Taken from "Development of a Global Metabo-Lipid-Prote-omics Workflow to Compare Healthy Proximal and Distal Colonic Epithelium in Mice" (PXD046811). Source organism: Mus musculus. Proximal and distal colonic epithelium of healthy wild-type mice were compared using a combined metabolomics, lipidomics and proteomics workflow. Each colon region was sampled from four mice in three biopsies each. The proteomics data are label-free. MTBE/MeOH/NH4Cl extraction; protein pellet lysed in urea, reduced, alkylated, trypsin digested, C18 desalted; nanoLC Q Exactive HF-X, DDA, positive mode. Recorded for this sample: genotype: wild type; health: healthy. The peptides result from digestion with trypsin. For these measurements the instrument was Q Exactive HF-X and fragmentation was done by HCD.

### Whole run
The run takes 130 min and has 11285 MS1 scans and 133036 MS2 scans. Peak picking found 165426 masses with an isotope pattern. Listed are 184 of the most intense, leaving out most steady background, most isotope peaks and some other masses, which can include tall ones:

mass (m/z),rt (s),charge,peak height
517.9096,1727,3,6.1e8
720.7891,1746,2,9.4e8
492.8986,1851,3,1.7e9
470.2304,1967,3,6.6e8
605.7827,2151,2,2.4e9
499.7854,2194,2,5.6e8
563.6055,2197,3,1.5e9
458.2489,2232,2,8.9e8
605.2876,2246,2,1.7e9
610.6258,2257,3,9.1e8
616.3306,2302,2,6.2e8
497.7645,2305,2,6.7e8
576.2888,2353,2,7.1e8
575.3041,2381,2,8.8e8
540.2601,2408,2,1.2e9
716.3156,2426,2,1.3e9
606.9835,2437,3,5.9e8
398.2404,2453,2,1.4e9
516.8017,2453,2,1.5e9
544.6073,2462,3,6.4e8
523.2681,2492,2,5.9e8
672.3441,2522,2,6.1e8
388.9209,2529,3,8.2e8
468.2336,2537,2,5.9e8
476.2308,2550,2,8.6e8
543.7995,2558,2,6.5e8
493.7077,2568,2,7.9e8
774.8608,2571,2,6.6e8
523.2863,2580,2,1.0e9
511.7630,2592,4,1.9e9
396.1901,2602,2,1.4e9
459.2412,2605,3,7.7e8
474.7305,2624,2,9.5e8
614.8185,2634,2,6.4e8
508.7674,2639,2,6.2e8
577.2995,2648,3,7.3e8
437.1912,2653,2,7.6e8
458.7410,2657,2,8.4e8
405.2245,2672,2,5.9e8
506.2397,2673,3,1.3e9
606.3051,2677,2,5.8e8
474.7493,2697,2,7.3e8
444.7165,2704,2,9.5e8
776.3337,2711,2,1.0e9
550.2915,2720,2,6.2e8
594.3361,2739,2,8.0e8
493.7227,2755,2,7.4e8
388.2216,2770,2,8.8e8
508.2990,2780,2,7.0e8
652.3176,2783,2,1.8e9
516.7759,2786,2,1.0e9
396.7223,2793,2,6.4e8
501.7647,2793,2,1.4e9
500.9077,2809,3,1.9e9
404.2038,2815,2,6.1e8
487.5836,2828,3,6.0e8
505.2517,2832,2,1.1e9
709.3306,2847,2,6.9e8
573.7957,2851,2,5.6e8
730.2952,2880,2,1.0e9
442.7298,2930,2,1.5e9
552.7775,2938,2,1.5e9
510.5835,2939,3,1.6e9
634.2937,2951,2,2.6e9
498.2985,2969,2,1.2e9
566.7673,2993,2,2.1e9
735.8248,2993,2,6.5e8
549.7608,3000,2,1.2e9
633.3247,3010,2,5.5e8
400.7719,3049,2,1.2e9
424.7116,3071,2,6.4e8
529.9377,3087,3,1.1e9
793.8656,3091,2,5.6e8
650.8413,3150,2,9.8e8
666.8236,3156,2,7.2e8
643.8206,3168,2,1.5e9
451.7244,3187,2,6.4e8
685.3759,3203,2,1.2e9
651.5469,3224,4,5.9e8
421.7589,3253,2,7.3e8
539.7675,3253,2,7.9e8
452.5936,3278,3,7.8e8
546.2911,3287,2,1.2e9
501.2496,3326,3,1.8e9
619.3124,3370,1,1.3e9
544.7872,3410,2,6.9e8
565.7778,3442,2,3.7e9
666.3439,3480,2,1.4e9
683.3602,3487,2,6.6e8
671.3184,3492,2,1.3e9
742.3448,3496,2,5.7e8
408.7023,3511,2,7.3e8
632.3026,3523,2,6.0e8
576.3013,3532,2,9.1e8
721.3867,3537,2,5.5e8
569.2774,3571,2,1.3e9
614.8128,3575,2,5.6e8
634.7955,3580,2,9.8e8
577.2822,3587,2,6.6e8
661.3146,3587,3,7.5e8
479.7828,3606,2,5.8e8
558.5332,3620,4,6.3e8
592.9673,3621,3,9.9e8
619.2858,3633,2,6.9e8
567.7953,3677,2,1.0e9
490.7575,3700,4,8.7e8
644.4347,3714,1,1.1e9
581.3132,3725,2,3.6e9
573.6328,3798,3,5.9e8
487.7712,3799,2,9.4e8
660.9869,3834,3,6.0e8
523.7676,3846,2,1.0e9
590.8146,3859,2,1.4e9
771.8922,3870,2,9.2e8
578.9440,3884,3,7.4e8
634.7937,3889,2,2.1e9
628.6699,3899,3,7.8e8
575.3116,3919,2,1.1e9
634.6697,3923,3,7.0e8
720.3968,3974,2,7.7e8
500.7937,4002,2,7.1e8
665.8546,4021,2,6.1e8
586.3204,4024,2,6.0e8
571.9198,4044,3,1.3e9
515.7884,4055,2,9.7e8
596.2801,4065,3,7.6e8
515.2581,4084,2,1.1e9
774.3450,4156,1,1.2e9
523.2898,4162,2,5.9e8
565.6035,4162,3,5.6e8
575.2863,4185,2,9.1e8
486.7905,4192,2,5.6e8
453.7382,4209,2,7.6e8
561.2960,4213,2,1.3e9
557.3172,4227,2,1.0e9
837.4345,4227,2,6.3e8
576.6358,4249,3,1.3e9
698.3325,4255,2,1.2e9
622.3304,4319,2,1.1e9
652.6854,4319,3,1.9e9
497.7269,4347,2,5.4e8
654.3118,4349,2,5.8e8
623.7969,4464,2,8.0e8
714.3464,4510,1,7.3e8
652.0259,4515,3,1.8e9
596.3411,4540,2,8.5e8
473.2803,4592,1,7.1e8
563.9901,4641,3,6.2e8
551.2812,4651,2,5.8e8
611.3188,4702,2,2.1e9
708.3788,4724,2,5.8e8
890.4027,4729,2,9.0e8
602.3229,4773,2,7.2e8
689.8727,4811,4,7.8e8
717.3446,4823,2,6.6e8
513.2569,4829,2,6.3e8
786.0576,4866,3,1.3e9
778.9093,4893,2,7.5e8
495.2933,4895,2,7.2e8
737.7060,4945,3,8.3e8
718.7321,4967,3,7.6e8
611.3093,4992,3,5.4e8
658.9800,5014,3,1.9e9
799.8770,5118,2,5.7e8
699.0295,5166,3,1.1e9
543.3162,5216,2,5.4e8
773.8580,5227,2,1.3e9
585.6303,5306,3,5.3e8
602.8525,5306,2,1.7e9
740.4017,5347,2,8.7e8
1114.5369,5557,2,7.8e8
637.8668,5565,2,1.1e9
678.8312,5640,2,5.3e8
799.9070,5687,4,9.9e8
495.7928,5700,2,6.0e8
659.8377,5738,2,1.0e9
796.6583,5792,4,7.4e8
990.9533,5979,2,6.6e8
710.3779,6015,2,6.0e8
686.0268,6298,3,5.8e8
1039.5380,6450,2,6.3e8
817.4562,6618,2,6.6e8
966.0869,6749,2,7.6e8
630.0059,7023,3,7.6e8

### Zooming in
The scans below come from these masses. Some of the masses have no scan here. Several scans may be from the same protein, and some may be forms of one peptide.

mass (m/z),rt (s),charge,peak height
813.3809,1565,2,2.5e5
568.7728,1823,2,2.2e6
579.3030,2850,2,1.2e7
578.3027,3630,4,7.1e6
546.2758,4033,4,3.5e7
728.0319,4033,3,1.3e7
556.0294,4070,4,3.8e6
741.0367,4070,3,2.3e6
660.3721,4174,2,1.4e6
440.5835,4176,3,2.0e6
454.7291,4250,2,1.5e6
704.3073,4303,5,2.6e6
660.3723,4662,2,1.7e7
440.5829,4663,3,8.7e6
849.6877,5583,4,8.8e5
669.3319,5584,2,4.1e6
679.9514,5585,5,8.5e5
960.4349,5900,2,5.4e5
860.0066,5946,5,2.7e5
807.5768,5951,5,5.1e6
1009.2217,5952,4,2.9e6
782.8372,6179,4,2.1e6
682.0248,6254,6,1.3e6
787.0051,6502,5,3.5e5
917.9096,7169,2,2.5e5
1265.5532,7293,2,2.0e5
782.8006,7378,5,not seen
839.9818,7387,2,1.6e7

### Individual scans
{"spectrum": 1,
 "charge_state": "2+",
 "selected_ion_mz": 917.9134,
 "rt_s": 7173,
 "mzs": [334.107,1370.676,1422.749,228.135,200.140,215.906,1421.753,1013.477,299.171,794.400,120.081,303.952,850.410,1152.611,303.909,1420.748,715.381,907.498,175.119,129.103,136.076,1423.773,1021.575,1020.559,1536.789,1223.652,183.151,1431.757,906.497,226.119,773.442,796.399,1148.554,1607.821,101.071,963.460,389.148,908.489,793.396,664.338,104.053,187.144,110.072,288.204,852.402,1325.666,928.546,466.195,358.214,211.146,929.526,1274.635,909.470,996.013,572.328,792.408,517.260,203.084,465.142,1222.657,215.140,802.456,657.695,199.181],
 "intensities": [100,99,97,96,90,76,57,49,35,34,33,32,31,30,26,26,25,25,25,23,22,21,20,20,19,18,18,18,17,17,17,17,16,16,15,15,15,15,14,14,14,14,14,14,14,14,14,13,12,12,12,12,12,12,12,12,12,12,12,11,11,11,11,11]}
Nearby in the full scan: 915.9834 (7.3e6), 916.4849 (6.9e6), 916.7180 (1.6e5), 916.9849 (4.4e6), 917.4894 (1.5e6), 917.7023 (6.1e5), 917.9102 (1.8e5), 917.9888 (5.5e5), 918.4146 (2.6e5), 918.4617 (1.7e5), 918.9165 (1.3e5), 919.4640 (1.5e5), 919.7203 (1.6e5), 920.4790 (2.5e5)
Call: ADM(+15.99)MPFLYWNMMLR
Match confidence: confident
Lower-ranked matches: nothing close
Ions assigned: 104.05 imm M, 120.08 imm F, 136.08 imm Y, 175.12 y_1, 288.20 y_2, 334.11 b_3, 358.21 PFL internal, 465.14 b_4, 664.34 y_5, 850.41 y_6, 1013.48 y_7, 1370.68 y_10

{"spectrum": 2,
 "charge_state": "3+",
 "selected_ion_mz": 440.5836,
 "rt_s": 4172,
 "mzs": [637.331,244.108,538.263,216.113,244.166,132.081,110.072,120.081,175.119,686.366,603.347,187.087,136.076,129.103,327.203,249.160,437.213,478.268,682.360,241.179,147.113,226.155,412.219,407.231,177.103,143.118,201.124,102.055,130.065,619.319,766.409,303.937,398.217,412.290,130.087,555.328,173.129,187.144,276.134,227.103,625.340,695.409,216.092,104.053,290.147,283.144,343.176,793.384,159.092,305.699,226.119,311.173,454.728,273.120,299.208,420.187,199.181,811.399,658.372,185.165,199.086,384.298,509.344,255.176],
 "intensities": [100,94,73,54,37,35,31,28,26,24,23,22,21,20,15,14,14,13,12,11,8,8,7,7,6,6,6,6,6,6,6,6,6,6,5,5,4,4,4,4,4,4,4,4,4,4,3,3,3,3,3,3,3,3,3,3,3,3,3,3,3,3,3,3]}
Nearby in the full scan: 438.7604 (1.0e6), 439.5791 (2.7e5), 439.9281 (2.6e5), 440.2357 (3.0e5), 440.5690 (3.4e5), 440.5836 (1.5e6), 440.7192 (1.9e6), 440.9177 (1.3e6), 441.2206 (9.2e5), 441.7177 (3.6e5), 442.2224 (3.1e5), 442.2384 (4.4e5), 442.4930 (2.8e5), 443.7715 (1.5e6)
Call: IKGLPEGFAYPK
Match confidence: confident
Lower-ranked matches: nothing close
Ions assigned: 102.06 imm E, 120.08 imm F, 129.10 y_1-H2O, 130.09 y_1-NH3, 136.08 imm Y, 147.11 y_1, 226.16 y_2-H2O, 244.17 y_2, 255.18 b_5++, 299.21 b_3, 384.30 a_4, 407.23 y_3, 412.29 b_4, 454.73 y_8++, 478.27 y_4, 509.34 b_5, 625.34 y_5, 682.36 y_6, 695.41 b_7, 793.38 y_7-H2O, 811.40 y_7
Probably co-isolated: GWVTFDR, 2+, precursor 440.72. Ions: 175.12 y_1, 244.11 b_2, 290.15 y_2, 343.18 b_3, 437.21 y_3, 538.26 y_4, 637.33 y_5

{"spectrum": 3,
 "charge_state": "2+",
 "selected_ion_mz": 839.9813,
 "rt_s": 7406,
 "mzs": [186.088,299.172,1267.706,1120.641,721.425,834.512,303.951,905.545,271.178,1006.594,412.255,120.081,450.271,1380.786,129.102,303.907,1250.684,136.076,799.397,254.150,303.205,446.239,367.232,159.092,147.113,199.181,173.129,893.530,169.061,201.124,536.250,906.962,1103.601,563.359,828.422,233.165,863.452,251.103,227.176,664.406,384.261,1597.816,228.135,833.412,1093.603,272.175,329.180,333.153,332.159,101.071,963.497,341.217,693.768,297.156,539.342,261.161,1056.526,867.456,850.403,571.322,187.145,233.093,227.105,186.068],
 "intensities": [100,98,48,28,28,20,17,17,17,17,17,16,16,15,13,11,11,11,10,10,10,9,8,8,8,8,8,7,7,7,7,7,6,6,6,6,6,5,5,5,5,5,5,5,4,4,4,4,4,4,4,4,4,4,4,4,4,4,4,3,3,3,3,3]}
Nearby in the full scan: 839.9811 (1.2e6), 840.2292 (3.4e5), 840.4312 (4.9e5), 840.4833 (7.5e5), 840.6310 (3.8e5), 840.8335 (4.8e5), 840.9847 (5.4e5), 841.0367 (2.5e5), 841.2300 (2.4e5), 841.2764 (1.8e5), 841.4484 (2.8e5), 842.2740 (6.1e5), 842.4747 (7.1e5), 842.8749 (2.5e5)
Call: ANIIFNTALGTIFGVK
Match confidence: confident
Lower-ranked matches: nothing close
Ions assigned: 120.08 imm F, 129.10 y_1-H2O, 147.11 y_1, 169.06 b_2-NH3, 186.09 b_2, 199.18 II-CO internal, 227.18 II internal, 228.14 NI internal, 233.17 IF-CO internal, 261.16 IF internal, 271.18 a_3, 299.17 b_3, 303.21 y_3, 341.22 NII internal, 384.26 a_4, 412.26 b_4, 450.27 y_4, 563.36 y_5, 664.41 y_6, 721.43 y_7, 828.42 b_8-NH3, 834.51 y_8, 905.55 y_9, 1006.59 y_10, 1103.60 y_11-NH3, 1120.64 y_11, 1250.68 y_12-NH3, 1267.71 y_12, 1380.79 y_13
Probably co-isolated: YSVWIGGSILASLSTFQQM(+15.99)WISKPEYDEAGPSIVHRK, 5+, precursor 840.23. Ions: 251.10 b_2, 536.25 b_4, 539.34 y_4, 893.53 y_8, 963.50 b_9

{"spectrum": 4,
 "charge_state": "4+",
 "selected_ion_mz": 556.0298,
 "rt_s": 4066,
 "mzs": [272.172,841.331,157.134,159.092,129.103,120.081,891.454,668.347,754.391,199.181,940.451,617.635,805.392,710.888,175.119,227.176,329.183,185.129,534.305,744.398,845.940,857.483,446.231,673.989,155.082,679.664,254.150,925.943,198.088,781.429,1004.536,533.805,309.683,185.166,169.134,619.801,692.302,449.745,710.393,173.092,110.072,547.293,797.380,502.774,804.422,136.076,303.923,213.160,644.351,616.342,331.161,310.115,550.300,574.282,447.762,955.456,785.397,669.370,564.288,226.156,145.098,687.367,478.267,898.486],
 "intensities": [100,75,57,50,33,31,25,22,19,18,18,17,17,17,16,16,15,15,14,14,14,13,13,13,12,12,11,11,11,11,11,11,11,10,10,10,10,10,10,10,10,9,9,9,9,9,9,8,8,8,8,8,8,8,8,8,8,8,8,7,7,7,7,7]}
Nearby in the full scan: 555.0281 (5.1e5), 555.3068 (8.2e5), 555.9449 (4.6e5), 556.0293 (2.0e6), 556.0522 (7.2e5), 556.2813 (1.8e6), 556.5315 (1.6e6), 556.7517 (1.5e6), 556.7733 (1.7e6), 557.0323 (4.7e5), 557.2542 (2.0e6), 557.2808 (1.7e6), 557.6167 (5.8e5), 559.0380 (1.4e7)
Call: ALWC(+57.02)SDDKQILSADDKTVR
Match confidence: probable
Lower-ranked matches: nothing close
Ions assigned: 157.13 a_2, 159.09 imm W, 175.12 y_1, 185.13 b_2, 309.68 y_5++, 446.23 y_8++, 502.77 y_9++, 564.29 y_15+++, 617.64 y_16+++, 679.66 y_17+++, 804.42 y_7, 845.94 y_15++, 891.45 y_8, 925.94 y_16++, 1004.54 y_9

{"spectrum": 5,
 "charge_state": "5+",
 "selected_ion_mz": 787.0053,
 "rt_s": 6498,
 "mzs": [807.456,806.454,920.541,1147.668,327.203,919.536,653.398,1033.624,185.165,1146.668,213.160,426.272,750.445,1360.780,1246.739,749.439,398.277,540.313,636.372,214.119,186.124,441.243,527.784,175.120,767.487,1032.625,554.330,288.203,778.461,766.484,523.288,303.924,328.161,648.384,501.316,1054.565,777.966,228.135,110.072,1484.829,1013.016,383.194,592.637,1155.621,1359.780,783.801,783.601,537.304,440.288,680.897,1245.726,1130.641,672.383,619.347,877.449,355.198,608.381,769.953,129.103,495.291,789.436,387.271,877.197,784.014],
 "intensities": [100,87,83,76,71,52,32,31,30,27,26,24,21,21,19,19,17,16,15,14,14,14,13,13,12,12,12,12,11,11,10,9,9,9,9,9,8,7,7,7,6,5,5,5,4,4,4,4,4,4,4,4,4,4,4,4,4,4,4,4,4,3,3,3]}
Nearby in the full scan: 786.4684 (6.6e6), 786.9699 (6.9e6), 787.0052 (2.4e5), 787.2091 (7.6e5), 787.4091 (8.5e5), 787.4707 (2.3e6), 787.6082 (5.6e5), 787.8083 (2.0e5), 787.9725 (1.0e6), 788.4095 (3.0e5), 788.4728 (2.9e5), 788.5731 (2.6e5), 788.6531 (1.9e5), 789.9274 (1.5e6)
Call: QEAVFEILDKPGETHVIPYEMLHVTPPMSAPDVLK
Match confidence: possible
Lower-ranked matches: nothing close
Ions assigned: 110.07 imm H, 129.10 y_1-H2O, 527.78 y_10++, 783.60 precursor-NH3^5, 783.80 precursor-NH3^5 13C, 1013.02 y_18++, 1054.57 y_10, 1155.62 y_11
Probably co-isolated: VINVNLIGTFNVIR, 2+, precursor 786.47. Ions: 175.12 y_1, 213.16 b_2, 288.20 y_2, 327.20 b_3, 387.27 y_3, 426.27 b_4, 501.32 y_4, 540.31 b_5, 648.38 y_5, 653.40 b_6, 766.48 b_7, 806.45 y_7, 919.54 y_8, 1032.63 y_9, 1146.67 y_10, 1245.73 y_11, 1359.78 y_12

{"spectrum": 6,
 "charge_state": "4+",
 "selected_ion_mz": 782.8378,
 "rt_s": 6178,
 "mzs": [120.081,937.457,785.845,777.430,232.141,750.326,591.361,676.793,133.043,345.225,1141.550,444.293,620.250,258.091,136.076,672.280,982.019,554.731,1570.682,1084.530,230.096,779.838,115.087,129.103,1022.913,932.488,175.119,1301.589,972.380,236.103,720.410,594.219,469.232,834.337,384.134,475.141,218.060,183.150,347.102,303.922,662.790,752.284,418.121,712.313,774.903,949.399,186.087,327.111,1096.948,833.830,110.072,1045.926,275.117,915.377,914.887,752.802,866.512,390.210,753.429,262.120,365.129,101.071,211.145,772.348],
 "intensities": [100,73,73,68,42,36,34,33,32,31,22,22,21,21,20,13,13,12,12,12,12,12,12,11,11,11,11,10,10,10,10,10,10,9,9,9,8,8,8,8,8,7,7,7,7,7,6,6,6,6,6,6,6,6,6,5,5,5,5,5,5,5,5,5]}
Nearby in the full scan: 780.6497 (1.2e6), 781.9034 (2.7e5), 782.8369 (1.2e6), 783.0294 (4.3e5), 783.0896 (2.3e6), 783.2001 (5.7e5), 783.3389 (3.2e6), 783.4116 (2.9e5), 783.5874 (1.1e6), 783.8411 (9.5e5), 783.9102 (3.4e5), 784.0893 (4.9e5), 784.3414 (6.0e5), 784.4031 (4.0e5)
Call: KYC(+57.02)EHDFQMLFAPC(+57.02)C(+57.02)GFC(+57.02)GEFVIGR
Match confidence: confident
Lower-ranked matches: nothing close
Ions assigned: 101.07 imm Q, 110.07 imm H, 120.08 imm F, 133.04 imm C(cam), 136.08 imm Y, 175.12 y_1, 218.06 C(+57.02)G internal, 230.10 PC(+57.02)-CO internal, 232.14 y_2, 258.09 PC(+57.02) internal, 345.23 y_3, 347.10 C(+57.02)GE internal, 365.13 C(+57.02)GF internal, 418.12 PC(+57.02)C(+57.02) internal, 444.29 y_4, 469.23 y_8++, 475.14 PC(+57.02)C(+57.02)G internal, 554.73 b_8++, 591.36 y_5, 620.25 b_9++, 676.79 b_10++, 720.41 y_6, 750.33 b_11++, 777.43 y_7, 779.84 y_13++, 785.85 b_12++, 937.46 y_8, 1022.91 b_16++, 1084.53 y_9, 1141.55 y_10, 1301.59 y_11, 1570.68 b_12

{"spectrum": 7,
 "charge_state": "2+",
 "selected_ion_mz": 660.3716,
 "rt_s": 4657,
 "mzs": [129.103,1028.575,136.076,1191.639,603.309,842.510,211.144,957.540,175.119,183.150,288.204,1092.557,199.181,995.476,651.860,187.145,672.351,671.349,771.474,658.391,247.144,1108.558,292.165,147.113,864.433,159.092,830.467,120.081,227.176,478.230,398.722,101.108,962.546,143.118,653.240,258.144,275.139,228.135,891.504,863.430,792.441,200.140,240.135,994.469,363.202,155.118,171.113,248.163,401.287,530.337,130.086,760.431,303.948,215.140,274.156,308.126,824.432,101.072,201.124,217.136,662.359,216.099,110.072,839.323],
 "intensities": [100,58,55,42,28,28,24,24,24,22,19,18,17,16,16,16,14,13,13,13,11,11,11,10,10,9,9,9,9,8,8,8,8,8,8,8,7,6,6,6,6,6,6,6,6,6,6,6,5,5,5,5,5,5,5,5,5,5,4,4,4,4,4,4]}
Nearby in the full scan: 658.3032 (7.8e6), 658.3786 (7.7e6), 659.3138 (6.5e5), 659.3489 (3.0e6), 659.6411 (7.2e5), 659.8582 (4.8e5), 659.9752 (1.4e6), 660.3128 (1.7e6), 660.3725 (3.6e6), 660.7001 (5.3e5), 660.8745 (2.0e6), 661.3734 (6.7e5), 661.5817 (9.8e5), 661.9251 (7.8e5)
Call: KYADALQEIIR
Match confidence: confident
Lower-ranked matches: nothing close
Ions assigned: 101.07 imm Q, 101.11 a_1, 136.08 imm Y, 175.12 y_1, 199.18 II-CO internal, 227.18 II internal, 274.16 b_2-H2O, 275.14 b_5++, 288.20 y_2, 292.17 b_2, 363.20 b_3, 401.29 y_3, 478.23 b_4, 530.34 y_4, 651.86 precursor-NH3++, 658.39 y_5, 662.36 b_6, 771.47 y_6, 842.51 y_7, 957.54 y_8, 1028.58 y_9, 1191.64 y_10

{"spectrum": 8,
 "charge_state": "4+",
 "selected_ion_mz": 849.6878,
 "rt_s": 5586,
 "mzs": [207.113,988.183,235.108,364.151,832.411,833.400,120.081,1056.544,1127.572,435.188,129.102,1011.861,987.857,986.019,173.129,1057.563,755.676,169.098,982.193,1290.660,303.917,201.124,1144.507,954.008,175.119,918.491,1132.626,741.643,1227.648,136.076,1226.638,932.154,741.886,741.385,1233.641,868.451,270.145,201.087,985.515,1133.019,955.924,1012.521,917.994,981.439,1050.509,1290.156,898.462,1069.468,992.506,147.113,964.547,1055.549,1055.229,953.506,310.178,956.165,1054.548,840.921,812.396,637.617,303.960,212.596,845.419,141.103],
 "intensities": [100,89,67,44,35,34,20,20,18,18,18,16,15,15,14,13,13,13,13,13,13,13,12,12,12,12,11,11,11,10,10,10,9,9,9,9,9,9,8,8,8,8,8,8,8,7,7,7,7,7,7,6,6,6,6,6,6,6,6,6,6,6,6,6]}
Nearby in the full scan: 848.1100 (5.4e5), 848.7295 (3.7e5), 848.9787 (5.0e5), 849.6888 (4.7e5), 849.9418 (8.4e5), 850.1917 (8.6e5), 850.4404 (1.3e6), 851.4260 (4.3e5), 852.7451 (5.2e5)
Call: SFEAPATINSASLHPEKEFLVAGGEDFKLYK
Match confidence: probable
Lower-ranked matches: nothing close
Ions assigned: 120.08 imm F, 129.10 y_1-H2O, 136.08 imm Y, 147.11 y_1, 207.11 a_2, 235.11 b_2, 270.15 PAT internal, 310.18 y_2, 364.15 b_3, 435.19 b_4, 845.42 precursor-NH3++++, 985.52 y_17++, 986.02 y_17++ 13C, 987.86 y_27+++, 1054.55 y_29+++, 1056.54 y_9, 1127.57 y_10, 1226.64 y_11, 1227.65 y_11 13C, 1290.16 y_23++, 1290.66 y_23++ 13C

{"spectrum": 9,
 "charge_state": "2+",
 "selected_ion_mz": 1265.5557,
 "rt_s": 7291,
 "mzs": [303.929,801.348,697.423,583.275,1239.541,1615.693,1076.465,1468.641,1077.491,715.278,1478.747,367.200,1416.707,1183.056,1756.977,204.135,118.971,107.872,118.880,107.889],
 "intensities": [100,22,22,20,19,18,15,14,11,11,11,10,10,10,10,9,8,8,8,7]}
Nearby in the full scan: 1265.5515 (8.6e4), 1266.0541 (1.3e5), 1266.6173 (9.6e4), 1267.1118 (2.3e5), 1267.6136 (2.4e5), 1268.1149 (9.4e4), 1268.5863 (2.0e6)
Call: ADGPDMQSLFTQYFQSMTDYGK
Match confidence: probable
Lower-ranked matches: nothing close
Ions assigned: 204.14 y_2, 367.20 y_3, 583.28 y_5, 715.28 b_7, 801.35 y_7, 1076.47 y_9, 1239.54 y_10, 1468.64 y_12

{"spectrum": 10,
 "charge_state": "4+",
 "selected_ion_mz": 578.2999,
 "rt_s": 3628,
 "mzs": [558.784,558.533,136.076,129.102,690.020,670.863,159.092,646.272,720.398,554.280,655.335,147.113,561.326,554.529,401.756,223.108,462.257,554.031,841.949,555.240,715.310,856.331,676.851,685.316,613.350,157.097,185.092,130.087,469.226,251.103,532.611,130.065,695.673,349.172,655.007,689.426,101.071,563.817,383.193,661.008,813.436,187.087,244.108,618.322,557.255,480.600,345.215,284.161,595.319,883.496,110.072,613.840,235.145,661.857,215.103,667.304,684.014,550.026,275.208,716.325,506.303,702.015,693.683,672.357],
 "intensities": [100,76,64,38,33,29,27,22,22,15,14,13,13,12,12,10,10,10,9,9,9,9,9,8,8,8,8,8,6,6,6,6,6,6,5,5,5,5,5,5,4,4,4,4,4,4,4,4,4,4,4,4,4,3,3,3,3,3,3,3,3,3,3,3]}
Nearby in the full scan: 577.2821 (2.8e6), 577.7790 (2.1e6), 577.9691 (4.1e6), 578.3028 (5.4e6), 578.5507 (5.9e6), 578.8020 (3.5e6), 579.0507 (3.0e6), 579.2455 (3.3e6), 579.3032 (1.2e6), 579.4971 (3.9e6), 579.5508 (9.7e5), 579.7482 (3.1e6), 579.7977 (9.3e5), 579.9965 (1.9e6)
Call: SPVADSAGWVDVDKETLQHKK
Match confidence: confident
Lower-ranked matches: nothing close
Ions assigned: 101.07 imm Q, 110.07 imm H, 129.10 y_1-H2O, 130.09 y_1-NH3, 147.11 y_1, 157.10 a_2, 159.09 imm W, 185.09 b_2, 275.21 y_2, 284.16 b_3, 383.19 PVAD internal, 480.60 y_12+++, 506.30 y_8++, 557.26 b_6, 563.82 y_9++, 613.35 y_10++, 661.86 y_11-H2O++, 667.30 b_8-H2O, 670.86 y_11++, 685.32 b_8, 720.40 y_12++, 813.44 y_13++, 841.95 y_14++, 883.50 y_7

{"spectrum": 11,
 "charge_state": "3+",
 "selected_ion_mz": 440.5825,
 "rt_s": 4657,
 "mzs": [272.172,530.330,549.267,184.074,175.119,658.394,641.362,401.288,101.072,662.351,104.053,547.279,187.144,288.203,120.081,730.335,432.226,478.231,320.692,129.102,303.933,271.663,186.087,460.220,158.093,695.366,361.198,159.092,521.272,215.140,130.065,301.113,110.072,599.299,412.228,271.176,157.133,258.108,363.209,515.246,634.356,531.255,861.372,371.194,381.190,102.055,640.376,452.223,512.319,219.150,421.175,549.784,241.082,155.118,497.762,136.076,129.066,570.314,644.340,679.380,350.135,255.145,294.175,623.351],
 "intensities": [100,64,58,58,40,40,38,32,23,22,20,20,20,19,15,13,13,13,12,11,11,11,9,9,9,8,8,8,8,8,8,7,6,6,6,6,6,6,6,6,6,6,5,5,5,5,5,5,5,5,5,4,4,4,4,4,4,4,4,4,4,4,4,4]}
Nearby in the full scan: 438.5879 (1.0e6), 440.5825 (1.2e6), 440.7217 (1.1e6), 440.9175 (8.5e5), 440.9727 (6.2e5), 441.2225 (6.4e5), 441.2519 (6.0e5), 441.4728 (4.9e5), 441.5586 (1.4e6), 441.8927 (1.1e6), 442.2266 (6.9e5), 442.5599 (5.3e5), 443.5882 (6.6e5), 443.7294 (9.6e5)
The same neutral mass as scan 7, in a different charge state and at about the same time. The peaks in common include that scan's b_4, b_6, y_1, y_2, y_3, y_4 and y_5.
Call: KYADALQEIIR
Match confidence: confident
Lower-ranked matches: nothing close
Ions assigned: 101.07 imm Q, 102.06 imm E, 136.08 imm Y, 158.09 y_1-NH3, 175.12 y_1, 258.11 QE internal, 271.18 y_2-NH3, 288.20 y_2, 320.69 y_5-H2O++, 350.14 YAD internal, 371.19 LQE internal, 401.29 y_3, 421.18 YADA internal, 460.22 b_4-H2O, 478.23 b_4, 512.32 y_4-H2O, 521.27 a_5, 530.33 y_4, 531.26 b_5-H2O, 549.27 b_5, 634.36 a_6, 640.38 y_5-H2O, 641.36 y_5-NH3, 644.34 b_6-H2O, 658.39 y_5, 662.35 b_6

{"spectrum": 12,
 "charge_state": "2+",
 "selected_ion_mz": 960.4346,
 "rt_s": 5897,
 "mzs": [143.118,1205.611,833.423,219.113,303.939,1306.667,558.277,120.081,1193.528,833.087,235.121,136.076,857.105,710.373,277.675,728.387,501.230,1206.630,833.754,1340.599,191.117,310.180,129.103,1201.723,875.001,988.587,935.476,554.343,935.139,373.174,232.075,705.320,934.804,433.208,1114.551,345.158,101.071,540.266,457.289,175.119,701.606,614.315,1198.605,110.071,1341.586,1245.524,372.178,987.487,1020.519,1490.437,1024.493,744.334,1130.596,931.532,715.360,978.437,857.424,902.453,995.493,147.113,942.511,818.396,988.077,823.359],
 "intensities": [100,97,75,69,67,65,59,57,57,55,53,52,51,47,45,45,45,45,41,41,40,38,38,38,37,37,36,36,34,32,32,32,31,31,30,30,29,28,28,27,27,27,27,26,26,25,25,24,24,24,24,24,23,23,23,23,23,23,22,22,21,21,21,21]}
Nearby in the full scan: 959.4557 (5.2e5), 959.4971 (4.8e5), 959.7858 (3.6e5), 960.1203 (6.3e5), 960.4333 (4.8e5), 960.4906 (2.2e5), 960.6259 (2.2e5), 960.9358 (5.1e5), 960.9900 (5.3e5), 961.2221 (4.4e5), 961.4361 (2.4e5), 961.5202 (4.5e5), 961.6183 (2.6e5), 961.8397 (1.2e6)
Call: AFVDFFSQC(+57.02)LHEEYK
Match confidence: confident
Lower-ranked matches: nothing close
Ions assigned: 101.07 imm Q, 110.07 imm H, 120.08 imm F, 129.10 y_1-H2O, 136.08 imm Y, 147.11 y_1, 191.12 a_2, 219.11 b_2, 310.18 y_2, 433.21 b_4, 705.32 y_5, 744.33 y_11++, 818.40 y_6, 978.44 y_7, 1193.53 y_9, 1340.60 y_10

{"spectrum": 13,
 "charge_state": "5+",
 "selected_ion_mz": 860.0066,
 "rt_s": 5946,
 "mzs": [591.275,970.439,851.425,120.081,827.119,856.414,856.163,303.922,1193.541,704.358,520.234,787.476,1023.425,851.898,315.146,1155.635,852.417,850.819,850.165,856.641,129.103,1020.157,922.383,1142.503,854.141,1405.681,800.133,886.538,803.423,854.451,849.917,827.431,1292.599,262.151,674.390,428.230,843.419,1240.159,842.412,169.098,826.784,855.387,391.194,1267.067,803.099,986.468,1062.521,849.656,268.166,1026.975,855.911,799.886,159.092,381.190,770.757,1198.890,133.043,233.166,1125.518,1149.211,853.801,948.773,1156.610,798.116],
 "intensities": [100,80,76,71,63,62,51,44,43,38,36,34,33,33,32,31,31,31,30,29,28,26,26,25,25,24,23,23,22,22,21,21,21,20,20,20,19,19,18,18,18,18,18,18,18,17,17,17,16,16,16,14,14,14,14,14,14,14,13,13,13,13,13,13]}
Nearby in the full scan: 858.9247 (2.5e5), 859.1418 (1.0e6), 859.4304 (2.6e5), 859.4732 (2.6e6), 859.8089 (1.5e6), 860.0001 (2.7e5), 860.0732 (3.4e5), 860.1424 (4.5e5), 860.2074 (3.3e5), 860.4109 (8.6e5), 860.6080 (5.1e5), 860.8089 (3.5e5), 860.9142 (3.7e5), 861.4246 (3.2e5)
Call: KTFPSLLVAC(+57.02)DVC(+57.02)LC(+57.02)PYTSHGHC(+57.02)GLLSENGAFLAEESR
Match confidence: probable
Lower-ranked matches: nothing close
Ions assigned: 120.08 imm F, 133.04 imm C(cam), 262.15 y_2, 391.19 y_3, 520.23 y_4, 591.28 y_5, 674.39 b_6, 704.36 y_6, 787.48 b_7, 851.43 y_7, 856.41 precursor-H2O^5, 886.54 b_8, 1125.52 b_30+++, 1149.21 b_31+++, 1405.68 y_13-NH3

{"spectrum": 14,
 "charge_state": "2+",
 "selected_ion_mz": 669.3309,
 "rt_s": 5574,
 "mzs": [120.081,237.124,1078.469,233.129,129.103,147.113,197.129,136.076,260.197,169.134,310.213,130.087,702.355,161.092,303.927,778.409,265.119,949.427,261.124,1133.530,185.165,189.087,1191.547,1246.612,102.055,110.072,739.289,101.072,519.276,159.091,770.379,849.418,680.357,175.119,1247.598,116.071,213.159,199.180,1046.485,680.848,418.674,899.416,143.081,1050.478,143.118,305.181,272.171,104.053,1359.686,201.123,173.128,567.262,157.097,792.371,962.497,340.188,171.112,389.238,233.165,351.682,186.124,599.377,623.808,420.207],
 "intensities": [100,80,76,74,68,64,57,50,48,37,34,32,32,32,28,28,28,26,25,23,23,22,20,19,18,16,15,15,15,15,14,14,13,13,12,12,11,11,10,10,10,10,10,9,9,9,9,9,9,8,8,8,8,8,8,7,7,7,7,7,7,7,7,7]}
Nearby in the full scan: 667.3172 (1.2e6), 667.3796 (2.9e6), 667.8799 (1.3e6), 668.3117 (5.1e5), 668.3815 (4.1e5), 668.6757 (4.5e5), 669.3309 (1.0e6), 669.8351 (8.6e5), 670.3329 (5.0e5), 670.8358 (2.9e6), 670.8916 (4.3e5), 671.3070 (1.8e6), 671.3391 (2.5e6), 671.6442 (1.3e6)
Call: C(+39.99)YERFPLELK
Match confidence: likely
Lower-ranked matches: nothing close
Ions assigned: 102.06 imm E, 120.08 imm F, 129.10 y_1-H2O, 130.09 y_1-NH3, 136.08 imm Y, 147.11 y_1, 260.20 y_2, 340.19 PLE internal, 389.24 y_3, 418.67 b_6++, 599.38 y_5, 739.29 b_5, 949.43 b_7, 1050.48 a_8, 1078.47 b_8, 1191.55 b_9

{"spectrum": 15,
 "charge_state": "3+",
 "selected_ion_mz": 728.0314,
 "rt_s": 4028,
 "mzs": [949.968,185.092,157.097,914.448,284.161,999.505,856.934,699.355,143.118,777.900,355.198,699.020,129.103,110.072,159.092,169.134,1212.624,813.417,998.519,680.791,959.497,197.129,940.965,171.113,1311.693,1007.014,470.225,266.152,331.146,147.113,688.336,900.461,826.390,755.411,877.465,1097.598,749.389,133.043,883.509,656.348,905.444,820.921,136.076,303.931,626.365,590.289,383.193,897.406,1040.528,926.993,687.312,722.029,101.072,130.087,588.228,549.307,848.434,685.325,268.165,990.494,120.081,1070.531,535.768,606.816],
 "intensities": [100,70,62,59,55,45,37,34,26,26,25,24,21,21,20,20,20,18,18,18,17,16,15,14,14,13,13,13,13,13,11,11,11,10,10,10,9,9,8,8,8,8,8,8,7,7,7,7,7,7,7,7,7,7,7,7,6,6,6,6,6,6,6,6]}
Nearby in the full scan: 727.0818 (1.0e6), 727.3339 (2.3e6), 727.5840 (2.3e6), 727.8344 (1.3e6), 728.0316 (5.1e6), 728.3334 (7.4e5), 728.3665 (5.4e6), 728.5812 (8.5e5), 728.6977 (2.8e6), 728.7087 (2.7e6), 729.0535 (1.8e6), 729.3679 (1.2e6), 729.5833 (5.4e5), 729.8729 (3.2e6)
Relative to scan 10, this peptide measures about 128.10 Da lighter. The peaks in common include scan 10's b_2, b_3 and y_1. Moved by the same mass, divided by the ion's charge: scan 10's y_7 to 755.41 (y_6 here), y_10++ to 549.31 (y_9++ here), y_11++ to 606.82 (y_10++ here), y_12++ to 656.35 (y_11++ here), y_13++ to 749.39 (y_12++ here).
Call: SPVADSAGWVDVDKETLQHK
Match confidence: confident
Lower-ranked matches: nothing close
Ions assigned: 101.07 imm Q, 110.07 imm H, 129.10 y_1-H2O, 130.09 y_1-NH3, 143.12 VA-CO internal, 147.11 y_1, 157.10 a_2, 159.09 imm W, 169.13 PV-CO internal, 171.11 VA internal, 185.09 b_2, 197.13 PV internal, 266.15 b_3-H2O, 268.17 PVA internal, 284.16 b_3, 355.20 b_4, 383.19 PVAD internal, 470.23 b_5, 549.31 y_9++, 606.82 y_10++, 626.37 y_5, 656.35 y_11++, 699.02 y_19+++, 699.36 y_19+++ 13C, 722.03 precursor-H2O+++, 749.39 y_12++, 755.41 y_6, 777.90 y_13++, 813.42 y_14++, 856.93 y_15++, 883.51 y_7, 905.44 y_16-H2O++, 914.45 y_16++, 940.97 b_18-H2O++, 949.97 b_18++, 990.49 y_18-H2O++, 998.52 y_8, 999.51 y_18++, 1097.60 y_9, 1212.62 y_10, 1311.69 y_11

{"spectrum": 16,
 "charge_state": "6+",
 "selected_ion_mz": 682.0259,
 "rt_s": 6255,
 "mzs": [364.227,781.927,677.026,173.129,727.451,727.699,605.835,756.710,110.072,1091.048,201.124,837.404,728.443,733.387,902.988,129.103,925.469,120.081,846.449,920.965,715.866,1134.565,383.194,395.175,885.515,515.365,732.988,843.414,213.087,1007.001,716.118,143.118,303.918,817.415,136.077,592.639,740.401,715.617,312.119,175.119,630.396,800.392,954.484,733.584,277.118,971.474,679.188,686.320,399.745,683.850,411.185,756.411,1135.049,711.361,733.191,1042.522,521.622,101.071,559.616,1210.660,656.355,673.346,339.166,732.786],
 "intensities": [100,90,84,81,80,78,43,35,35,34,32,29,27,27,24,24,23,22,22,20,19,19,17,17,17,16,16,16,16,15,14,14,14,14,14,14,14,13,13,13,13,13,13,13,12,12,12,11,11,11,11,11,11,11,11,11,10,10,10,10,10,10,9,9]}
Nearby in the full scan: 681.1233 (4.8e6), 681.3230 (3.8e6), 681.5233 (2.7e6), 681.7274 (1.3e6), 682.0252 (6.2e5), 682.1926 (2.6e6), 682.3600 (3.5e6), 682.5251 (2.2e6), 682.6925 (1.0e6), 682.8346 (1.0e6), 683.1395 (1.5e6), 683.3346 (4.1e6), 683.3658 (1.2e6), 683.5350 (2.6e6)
Call: QEAVFEILDKPGETHVIPYEMLHVTPPMSAPDVLKR
Match confidence: probable
Lower-ranked matches: nothing close
Ions assigned: 101.07 a_1, 110.07 imm H, 120.08 imm F, 136.08 imm Y, 175.12 y_1, 312.12 b_3-NH3, 364.23 y_6++, 383.19 APDV internal, 399.75 y_7++, 411.19 b_4-NH3, 515.37 y_4, 605.84 y_11++, 630.40 y_5, 656.36 y_12++, 679.19 precursor-NH3^6, 686.32 b_6-H2O, 727.45 y_6, 727.70 y_19+++, 800.39 b_7-NH3, 817.42 b_7, 885.52 y_8, 1042.52 y_18++, 1091.05 y_19++, 1210.66 y_11

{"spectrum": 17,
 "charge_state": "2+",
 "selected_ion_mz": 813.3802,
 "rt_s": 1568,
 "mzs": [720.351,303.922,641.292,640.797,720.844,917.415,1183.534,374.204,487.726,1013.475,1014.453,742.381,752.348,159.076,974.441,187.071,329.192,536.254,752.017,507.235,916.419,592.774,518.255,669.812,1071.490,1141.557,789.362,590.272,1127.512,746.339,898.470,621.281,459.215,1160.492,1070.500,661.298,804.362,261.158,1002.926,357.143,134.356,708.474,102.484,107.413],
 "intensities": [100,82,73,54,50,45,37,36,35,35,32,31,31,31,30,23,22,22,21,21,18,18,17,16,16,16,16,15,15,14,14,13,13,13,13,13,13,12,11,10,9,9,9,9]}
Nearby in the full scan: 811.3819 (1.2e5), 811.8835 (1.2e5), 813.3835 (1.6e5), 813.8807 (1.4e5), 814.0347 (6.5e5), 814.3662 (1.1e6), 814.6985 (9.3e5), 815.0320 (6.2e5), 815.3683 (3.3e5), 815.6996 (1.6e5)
Call: no peptide assigned

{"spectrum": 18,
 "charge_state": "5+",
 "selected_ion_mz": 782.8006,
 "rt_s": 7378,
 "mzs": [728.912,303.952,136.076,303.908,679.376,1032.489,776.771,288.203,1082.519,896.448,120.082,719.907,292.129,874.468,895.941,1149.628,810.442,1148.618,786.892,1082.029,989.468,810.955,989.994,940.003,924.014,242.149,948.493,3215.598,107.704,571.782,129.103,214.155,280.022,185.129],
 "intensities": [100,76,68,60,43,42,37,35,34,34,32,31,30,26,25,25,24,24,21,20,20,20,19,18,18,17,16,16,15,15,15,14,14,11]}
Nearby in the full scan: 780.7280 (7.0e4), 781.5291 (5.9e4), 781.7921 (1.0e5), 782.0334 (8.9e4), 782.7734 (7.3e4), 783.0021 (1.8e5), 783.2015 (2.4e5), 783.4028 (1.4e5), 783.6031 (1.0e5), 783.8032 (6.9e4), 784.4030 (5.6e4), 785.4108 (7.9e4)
Call: EVKDKHPELPLAVYQVSGEFAMLWHGAQAGAFDLR
Match confidence: probable
Lower-ranked matches: nothing close
Ions assigned: 120.08 imm F, 136.08 imm Y, 185.13 LA internal, 288.20 y_2, 292.13 YQ internal, 571.78 y_11++, 679.38 b_12++, 719.91 b_13-H2O++, 728.91 b_13++, 786.89 y_14++, 810.44 b_14++, 874.47 b_15++, 895.94 y_16++, 896.45 y_16++ 13C, 924.01 b_16++, 948.49 y_9, 1032.49 y_19++, 1082.03 y_20++, 3215.60 b_29-NH3

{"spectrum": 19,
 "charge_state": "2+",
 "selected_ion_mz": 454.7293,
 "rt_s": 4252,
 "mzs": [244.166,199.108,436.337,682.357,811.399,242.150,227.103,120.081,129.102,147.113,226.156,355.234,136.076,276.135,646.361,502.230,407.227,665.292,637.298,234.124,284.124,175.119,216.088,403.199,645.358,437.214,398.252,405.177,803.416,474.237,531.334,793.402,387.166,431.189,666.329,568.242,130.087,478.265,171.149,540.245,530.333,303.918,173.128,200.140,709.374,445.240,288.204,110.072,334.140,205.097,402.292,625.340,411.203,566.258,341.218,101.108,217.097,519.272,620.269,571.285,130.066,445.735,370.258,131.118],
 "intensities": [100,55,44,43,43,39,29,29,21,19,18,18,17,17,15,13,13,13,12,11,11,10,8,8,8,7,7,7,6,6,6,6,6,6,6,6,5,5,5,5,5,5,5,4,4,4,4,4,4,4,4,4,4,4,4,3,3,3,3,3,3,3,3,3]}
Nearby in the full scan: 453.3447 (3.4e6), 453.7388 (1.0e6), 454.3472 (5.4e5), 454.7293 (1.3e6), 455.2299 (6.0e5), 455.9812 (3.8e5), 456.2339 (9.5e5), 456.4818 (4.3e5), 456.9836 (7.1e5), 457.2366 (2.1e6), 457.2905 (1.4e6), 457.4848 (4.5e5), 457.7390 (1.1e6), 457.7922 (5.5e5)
Compared with scan 2, the neutral mass is about 411.28 Da lighter. Shared peaks include that scan's y_1, y_2, y_3, y_4, y_5, y_6 and y_7. Moved by the same mass: that scan's b_7 to 284.12 (b_3 here).
Call: PEGFAYPK
Match confidence: confident
Lower-ranked matches: nothing close
Ions assigned: 101.11 imm K, 120.08 imm F, 129.10 y_1-H2O, 130.09 y_1-NH3, 136.08 imm Y, 147.11 y_1, 199.11 a_2, 205.10 GF internal, 226.16 y_2-H2O, 227.10 b_2, 244.17 y_2, 276.14 GFA internal, 284.12 b_3, 334.14 EGF internal, 403.20 a_4, 405.18 EGFA internal, 407.23 y_3, 431.19 b_4, 474.24 a_5, 478.27 y_4, 502.23 b_5, 625.34 y_5, 637.30 a_6, 665.29 b_6, 682.36 y_6, 811.40 y_7

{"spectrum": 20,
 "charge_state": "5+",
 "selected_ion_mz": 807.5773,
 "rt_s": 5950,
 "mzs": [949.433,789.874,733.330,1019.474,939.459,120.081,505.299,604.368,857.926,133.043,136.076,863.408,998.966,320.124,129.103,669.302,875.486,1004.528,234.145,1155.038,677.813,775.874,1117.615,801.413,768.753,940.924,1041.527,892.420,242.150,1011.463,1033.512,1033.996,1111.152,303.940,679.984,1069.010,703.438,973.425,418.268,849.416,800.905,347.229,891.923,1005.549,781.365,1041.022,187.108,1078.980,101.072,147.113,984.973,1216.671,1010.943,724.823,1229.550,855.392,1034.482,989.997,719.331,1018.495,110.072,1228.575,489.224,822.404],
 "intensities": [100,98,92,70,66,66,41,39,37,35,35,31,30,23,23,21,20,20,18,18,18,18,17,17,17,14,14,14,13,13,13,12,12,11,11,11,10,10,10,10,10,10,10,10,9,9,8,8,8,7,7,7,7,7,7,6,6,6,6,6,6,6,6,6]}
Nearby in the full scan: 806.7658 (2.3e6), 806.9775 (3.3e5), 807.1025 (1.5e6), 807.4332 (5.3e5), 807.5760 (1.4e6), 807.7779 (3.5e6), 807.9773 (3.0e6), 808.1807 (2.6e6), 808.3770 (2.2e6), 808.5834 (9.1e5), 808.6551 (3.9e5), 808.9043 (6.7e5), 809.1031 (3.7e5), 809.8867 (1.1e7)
Call: KGLAYC(+57.02)ETHYNQLFGDVC(+57.02)YNC(+57.02)SHVIEGDVVSALSK
Match confidence: confident
Lower-ranked matches: nothing close
Ions assigned: 101.07 imm Q, 110.07 imm H, 120.08 imm F, 129.10 y_1-H2O, 133.04 imm C(cam), 136.08 imm Y, 147.11 y_1, 187.11 VS internal, 234.15 y_2, 242.15 QL internal, 320.12 FGD internal, 347.23 y_3, 418.27 y_4, 489.22 b_12+++, 505.30 y_5, 604.37 y_6, 669.30 b_11++, 679.98 y_18+++, 703.44 y_7, 724.82 b_12-NH3++, 733.33 b_12++, 781.37 b_13-NH3++, 789.87 b_13++, 800.91 y_15++, 801.41 y_15++ 13C, 849.42 y_16-NH3++, 857.93 y_16++, 863.41 b_14++, 875.49 y_9, 891.92 b_15++, 892.42 b_15++ 13C, 939.46 y_17++, 940.92 b_16-NH3++, 949.43 b_16++, 998.97 b_17++, 1004.53 y_10, 1019.47 y_18++, 1069.01 y_19++, 1078.98 b_18++, 1111.15 b_28+++, 1117.62 y_11, 1155.04 y_21++, 1216.67 y_12, 1228.58 y_22++

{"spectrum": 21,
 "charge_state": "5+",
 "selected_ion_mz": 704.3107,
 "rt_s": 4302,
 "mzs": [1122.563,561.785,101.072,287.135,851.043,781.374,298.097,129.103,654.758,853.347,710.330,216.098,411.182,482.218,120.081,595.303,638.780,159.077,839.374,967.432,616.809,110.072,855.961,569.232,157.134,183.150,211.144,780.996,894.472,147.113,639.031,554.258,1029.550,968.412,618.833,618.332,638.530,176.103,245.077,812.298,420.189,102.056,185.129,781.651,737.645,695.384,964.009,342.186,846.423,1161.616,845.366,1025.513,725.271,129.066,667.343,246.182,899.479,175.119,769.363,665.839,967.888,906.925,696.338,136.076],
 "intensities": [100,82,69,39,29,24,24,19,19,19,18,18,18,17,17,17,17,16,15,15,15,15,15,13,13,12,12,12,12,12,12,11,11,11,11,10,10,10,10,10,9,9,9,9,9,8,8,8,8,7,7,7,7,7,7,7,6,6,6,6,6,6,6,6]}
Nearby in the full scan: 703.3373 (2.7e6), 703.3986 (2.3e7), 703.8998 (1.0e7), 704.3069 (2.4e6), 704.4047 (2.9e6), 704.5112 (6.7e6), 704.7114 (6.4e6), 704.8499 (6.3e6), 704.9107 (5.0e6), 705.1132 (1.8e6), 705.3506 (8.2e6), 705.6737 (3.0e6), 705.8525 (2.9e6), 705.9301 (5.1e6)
Call: C(+57.02)HLAIDEQPLMFKNDPYHPDHFSC(+57.02)SNC(+57.02)GK
Match confidence: confident
Lower-ranked matches: nothing close
Ions assigned: 101.07 imm Q, 102.06 imm E, 110.07 imm H, 120.08 imm F, 129.10 y_1-H2O, 136.08 imm Y, 147.11 y_1, 298.10 b_2, 342.19 PLM internal, 411.18 b_3, 420.19 b_7++, 482.22 b_4, 569.23 y_14+++, 595.30 b_5, 654.76 y_11++, 710.33 b_6, 725.27 y_6, 781.00 y_19+++, 812.30 y_7, 839.37 b_7, 851.04 y_21+++, 853.35 y_14++, 906.93 b_15++, 967.43 b_8, 967.89 y_16++
Probably co-isolated: TGQPMINLYTDR, 2+, precursor 704.85. Ions: 159.08 b_2, 175.12 y_1, 287.14 b_3, 554.26 y_4, 667.34 y_5, 894.47 y_7, 1025.51 y_8, 1122.56 y_9

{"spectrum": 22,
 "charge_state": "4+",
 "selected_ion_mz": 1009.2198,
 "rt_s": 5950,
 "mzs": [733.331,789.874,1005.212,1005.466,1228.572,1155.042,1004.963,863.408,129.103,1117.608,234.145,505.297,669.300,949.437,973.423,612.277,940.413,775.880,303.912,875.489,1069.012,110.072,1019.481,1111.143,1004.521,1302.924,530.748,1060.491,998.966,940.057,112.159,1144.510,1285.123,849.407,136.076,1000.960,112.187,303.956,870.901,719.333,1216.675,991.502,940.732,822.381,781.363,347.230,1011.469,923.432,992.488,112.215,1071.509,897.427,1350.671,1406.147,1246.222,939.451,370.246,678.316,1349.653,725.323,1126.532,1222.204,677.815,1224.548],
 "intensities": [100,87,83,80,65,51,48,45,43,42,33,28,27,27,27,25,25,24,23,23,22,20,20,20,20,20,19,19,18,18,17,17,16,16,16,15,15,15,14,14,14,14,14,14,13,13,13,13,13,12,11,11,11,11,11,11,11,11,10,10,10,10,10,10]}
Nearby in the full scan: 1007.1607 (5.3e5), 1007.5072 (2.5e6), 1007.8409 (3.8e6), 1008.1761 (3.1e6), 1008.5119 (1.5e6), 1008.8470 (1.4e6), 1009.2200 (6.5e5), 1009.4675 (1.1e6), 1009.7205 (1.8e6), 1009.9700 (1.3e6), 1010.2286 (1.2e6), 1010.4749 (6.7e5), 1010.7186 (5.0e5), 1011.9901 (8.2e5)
Same neutral mass as scan 20, at another charge and at about the same time. Shared peaks include scan 20's y_10, y_11, y_12, y_17++, y_18++, y_19++, y_21++ and y_22++.
Call: KGLAYC(+57.02)ETHYNQLFGDVC(+57.02)YNC(+57.02)SHVIEGDVVSALSK
Match confidence: confident
Lower-ranked matches: nothing close
Ions assigned: 110.07 imm H, 129.10 y_1-H2O, 136.08 imm Y, 234.15 y_2, 347.23 y_3, 370.25 b_4, 505.30 y_5, 530.75 b_9++, 612.28 b_10++, 669.30 b_11++, 733.33 b_12++, 781.36 b_13-NH3++, 789.87 b_13++, 822.38 b_7, 849.41 y_16-NH3++, 863.41 b_14++, 875.49 y_9, 923.43 b_8, 939.45 y_17++, 940.06 b_23+++, 940.41 b_16-H2O++, 949.44 b_16++, 998.97 b_17++, 1004.52 y_10, 1004.96 precursor-NH3++++, 1005.21 precursor-NH3++++ 13C, 1005.47 precursor-NH3++++ 13C2, 1019.48 y_18++, 1060.49 b_9, 1069.01 y_19++, 1071.51 y_28+++, 1111.14 b_28+++, 1117.61 y_11, 1126.53 y_20++, 1155.04 y_21++, 1216.68 y_12, 1222.20 y_31+++, 1228.57 y_22++, 1285.12 y_23++, 1406.15 y_25++

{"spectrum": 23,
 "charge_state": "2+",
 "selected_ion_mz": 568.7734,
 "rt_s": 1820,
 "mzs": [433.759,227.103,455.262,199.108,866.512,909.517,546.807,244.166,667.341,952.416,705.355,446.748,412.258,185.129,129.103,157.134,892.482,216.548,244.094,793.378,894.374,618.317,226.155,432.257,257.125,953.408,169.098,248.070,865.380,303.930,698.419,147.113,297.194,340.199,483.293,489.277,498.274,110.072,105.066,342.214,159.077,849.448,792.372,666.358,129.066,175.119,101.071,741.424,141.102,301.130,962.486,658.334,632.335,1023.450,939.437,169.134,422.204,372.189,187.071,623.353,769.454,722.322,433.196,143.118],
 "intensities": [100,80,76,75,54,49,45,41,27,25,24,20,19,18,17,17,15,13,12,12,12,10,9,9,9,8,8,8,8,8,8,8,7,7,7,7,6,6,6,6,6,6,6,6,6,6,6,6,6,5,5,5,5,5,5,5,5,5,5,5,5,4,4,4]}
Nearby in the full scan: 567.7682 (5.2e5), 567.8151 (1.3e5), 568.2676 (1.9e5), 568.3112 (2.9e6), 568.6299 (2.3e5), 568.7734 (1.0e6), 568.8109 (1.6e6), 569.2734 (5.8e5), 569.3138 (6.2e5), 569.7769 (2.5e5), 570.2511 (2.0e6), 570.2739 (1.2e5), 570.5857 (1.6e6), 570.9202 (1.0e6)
Call: LASC(+57.02)SADGTVR
Match confidence: confident
Lower-ranked matches: nothing close
Ions assigned: 157.13 a_2, 175.12 y_1, 185.13 b_2, 244.17 a_3, 432.26 y_4, 433.20 y_8++, 618.32 y_6, 705.36 y_7, 865.38 y_8, 952.42 y_9, 1023.45 y_10

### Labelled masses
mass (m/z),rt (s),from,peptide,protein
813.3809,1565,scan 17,unassigned,-
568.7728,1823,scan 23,LASC(+57.02)SADGTVR,Strn4
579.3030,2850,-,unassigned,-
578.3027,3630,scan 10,SPVADSAGWVDVDKETLQHKK,Sqor
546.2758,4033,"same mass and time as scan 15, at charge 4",SPVADSAGWVDVDKETLQHK,Sqor
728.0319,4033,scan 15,SPVADSAGWVDVDKETLQHK,Sqor
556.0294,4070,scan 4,ALWC(+57.02)SDDKQILSADDKTVR,Strap
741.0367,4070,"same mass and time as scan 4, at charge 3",ALWC(+57.02)SDDKQILSADDKTVR,Strap
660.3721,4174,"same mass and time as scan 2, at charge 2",IKGLPEGFAYPK,Sqor
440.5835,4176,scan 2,IKGLPEGFAYPK,Sqor
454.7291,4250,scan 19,PEGFAYPK,Sqor
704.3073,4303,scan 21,C(+57.02)HLAIDEQPLMFKNDPYHPDHFSC(+57.02)SNC(+57.02)GK,Lims2
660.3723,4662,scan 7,KYADALQEIIR,Sqor
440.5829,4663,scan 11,KYADALQEIIR,Sqor
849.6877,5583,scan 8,SFEAPATINSASLHPEKEFLVAGGEDFKLYK,Strap
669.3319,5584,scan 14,C(+39.99)YERFPLELK (uncertain),"Lims2, if the peptide is right"
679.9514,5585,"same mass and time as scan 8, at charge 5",SFEAPATINSASLHPEKEFLVAGGEDFKLYK,Strap
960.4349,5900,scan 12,AFVDFFSQC(+57.02)LHEEYK,Hsd17b12
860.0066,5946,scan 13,KTFPSLLVAC(+57.02)DVC(+57.02)LC(+57.02)PYTSHGHC(+57.02)GLLSENGAFLAEESR,Alad
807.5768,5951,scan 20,KGLAYC(+57.02)ETHYNQLFGDVC(+57.02)YNC(+57.02)SHVIEGDVVSALSK,Lims2
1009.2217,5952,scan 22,KGLAYC(+57.02)ETHYNQLFGDVC(+57.02)YNC(+57.02)SHVIEGDVVSALSK,Lims2
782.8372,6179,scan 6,KYC(+57.02)EHDFQMLFAPC(+57.02)C(+57.02)GFC(+57.02)GEFVIGR,Lims2
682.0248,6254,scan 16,QEAVFEILDKPGETHVIPYEMLHVTPPMSAPDVLKR,Sqor
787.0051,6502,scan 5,QEAVFEILDKPGETHVIPYEMLHVTPPMSAPDVLK (uncertain),"Sqor, if the peptide is right"
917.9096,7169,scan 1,ADM(+15.99)MPFLYWNMMLR,Sqor
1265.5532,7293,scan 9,ADGPDMQSLFTQYFQSMTDYGK,Apoa2
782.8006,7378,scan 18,EVKDKHPELPLAVYQVSGEFAMLWHGAQAGAFDLR,Alad
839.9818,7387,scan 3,ANIIFNTALGTIFGVK,Sqor

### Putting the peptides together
- Scans 1, 2, 3, 7, 10, 11, 15, 16 and 19: 8 peptides of Sulfide:quinone oxidoreductase, mitochondrial (Sqor, Q9R112). These scans cover residues 154-165, 225-251, 271-327 and 419-432 of its 450 residues. Scan 5 may belong here too.
- Scans 4 and 8: 2 peptides of Serine-threonine kinase receptor-associated protein (Strap, Q9Z1Z2). These scans cover residues 149-167 and 219-249 of its 350 residues.
- Scans 6, 20, 21 and 22: 3 peptides of LIM and senescent cell antigen-like-containing domain protein 2 (Lims2, Q91XD2). These scans cover residues 62-86, 143-171 and 240-274 of its 341 residues. Scan 14 may belong here too.
- Scans 13 and 18: 2 peptides of Delta-aminolevulinic acid dehydratase (Alad, P10518). These scans cover residues 110-147 and 263-297 of its 330 residues.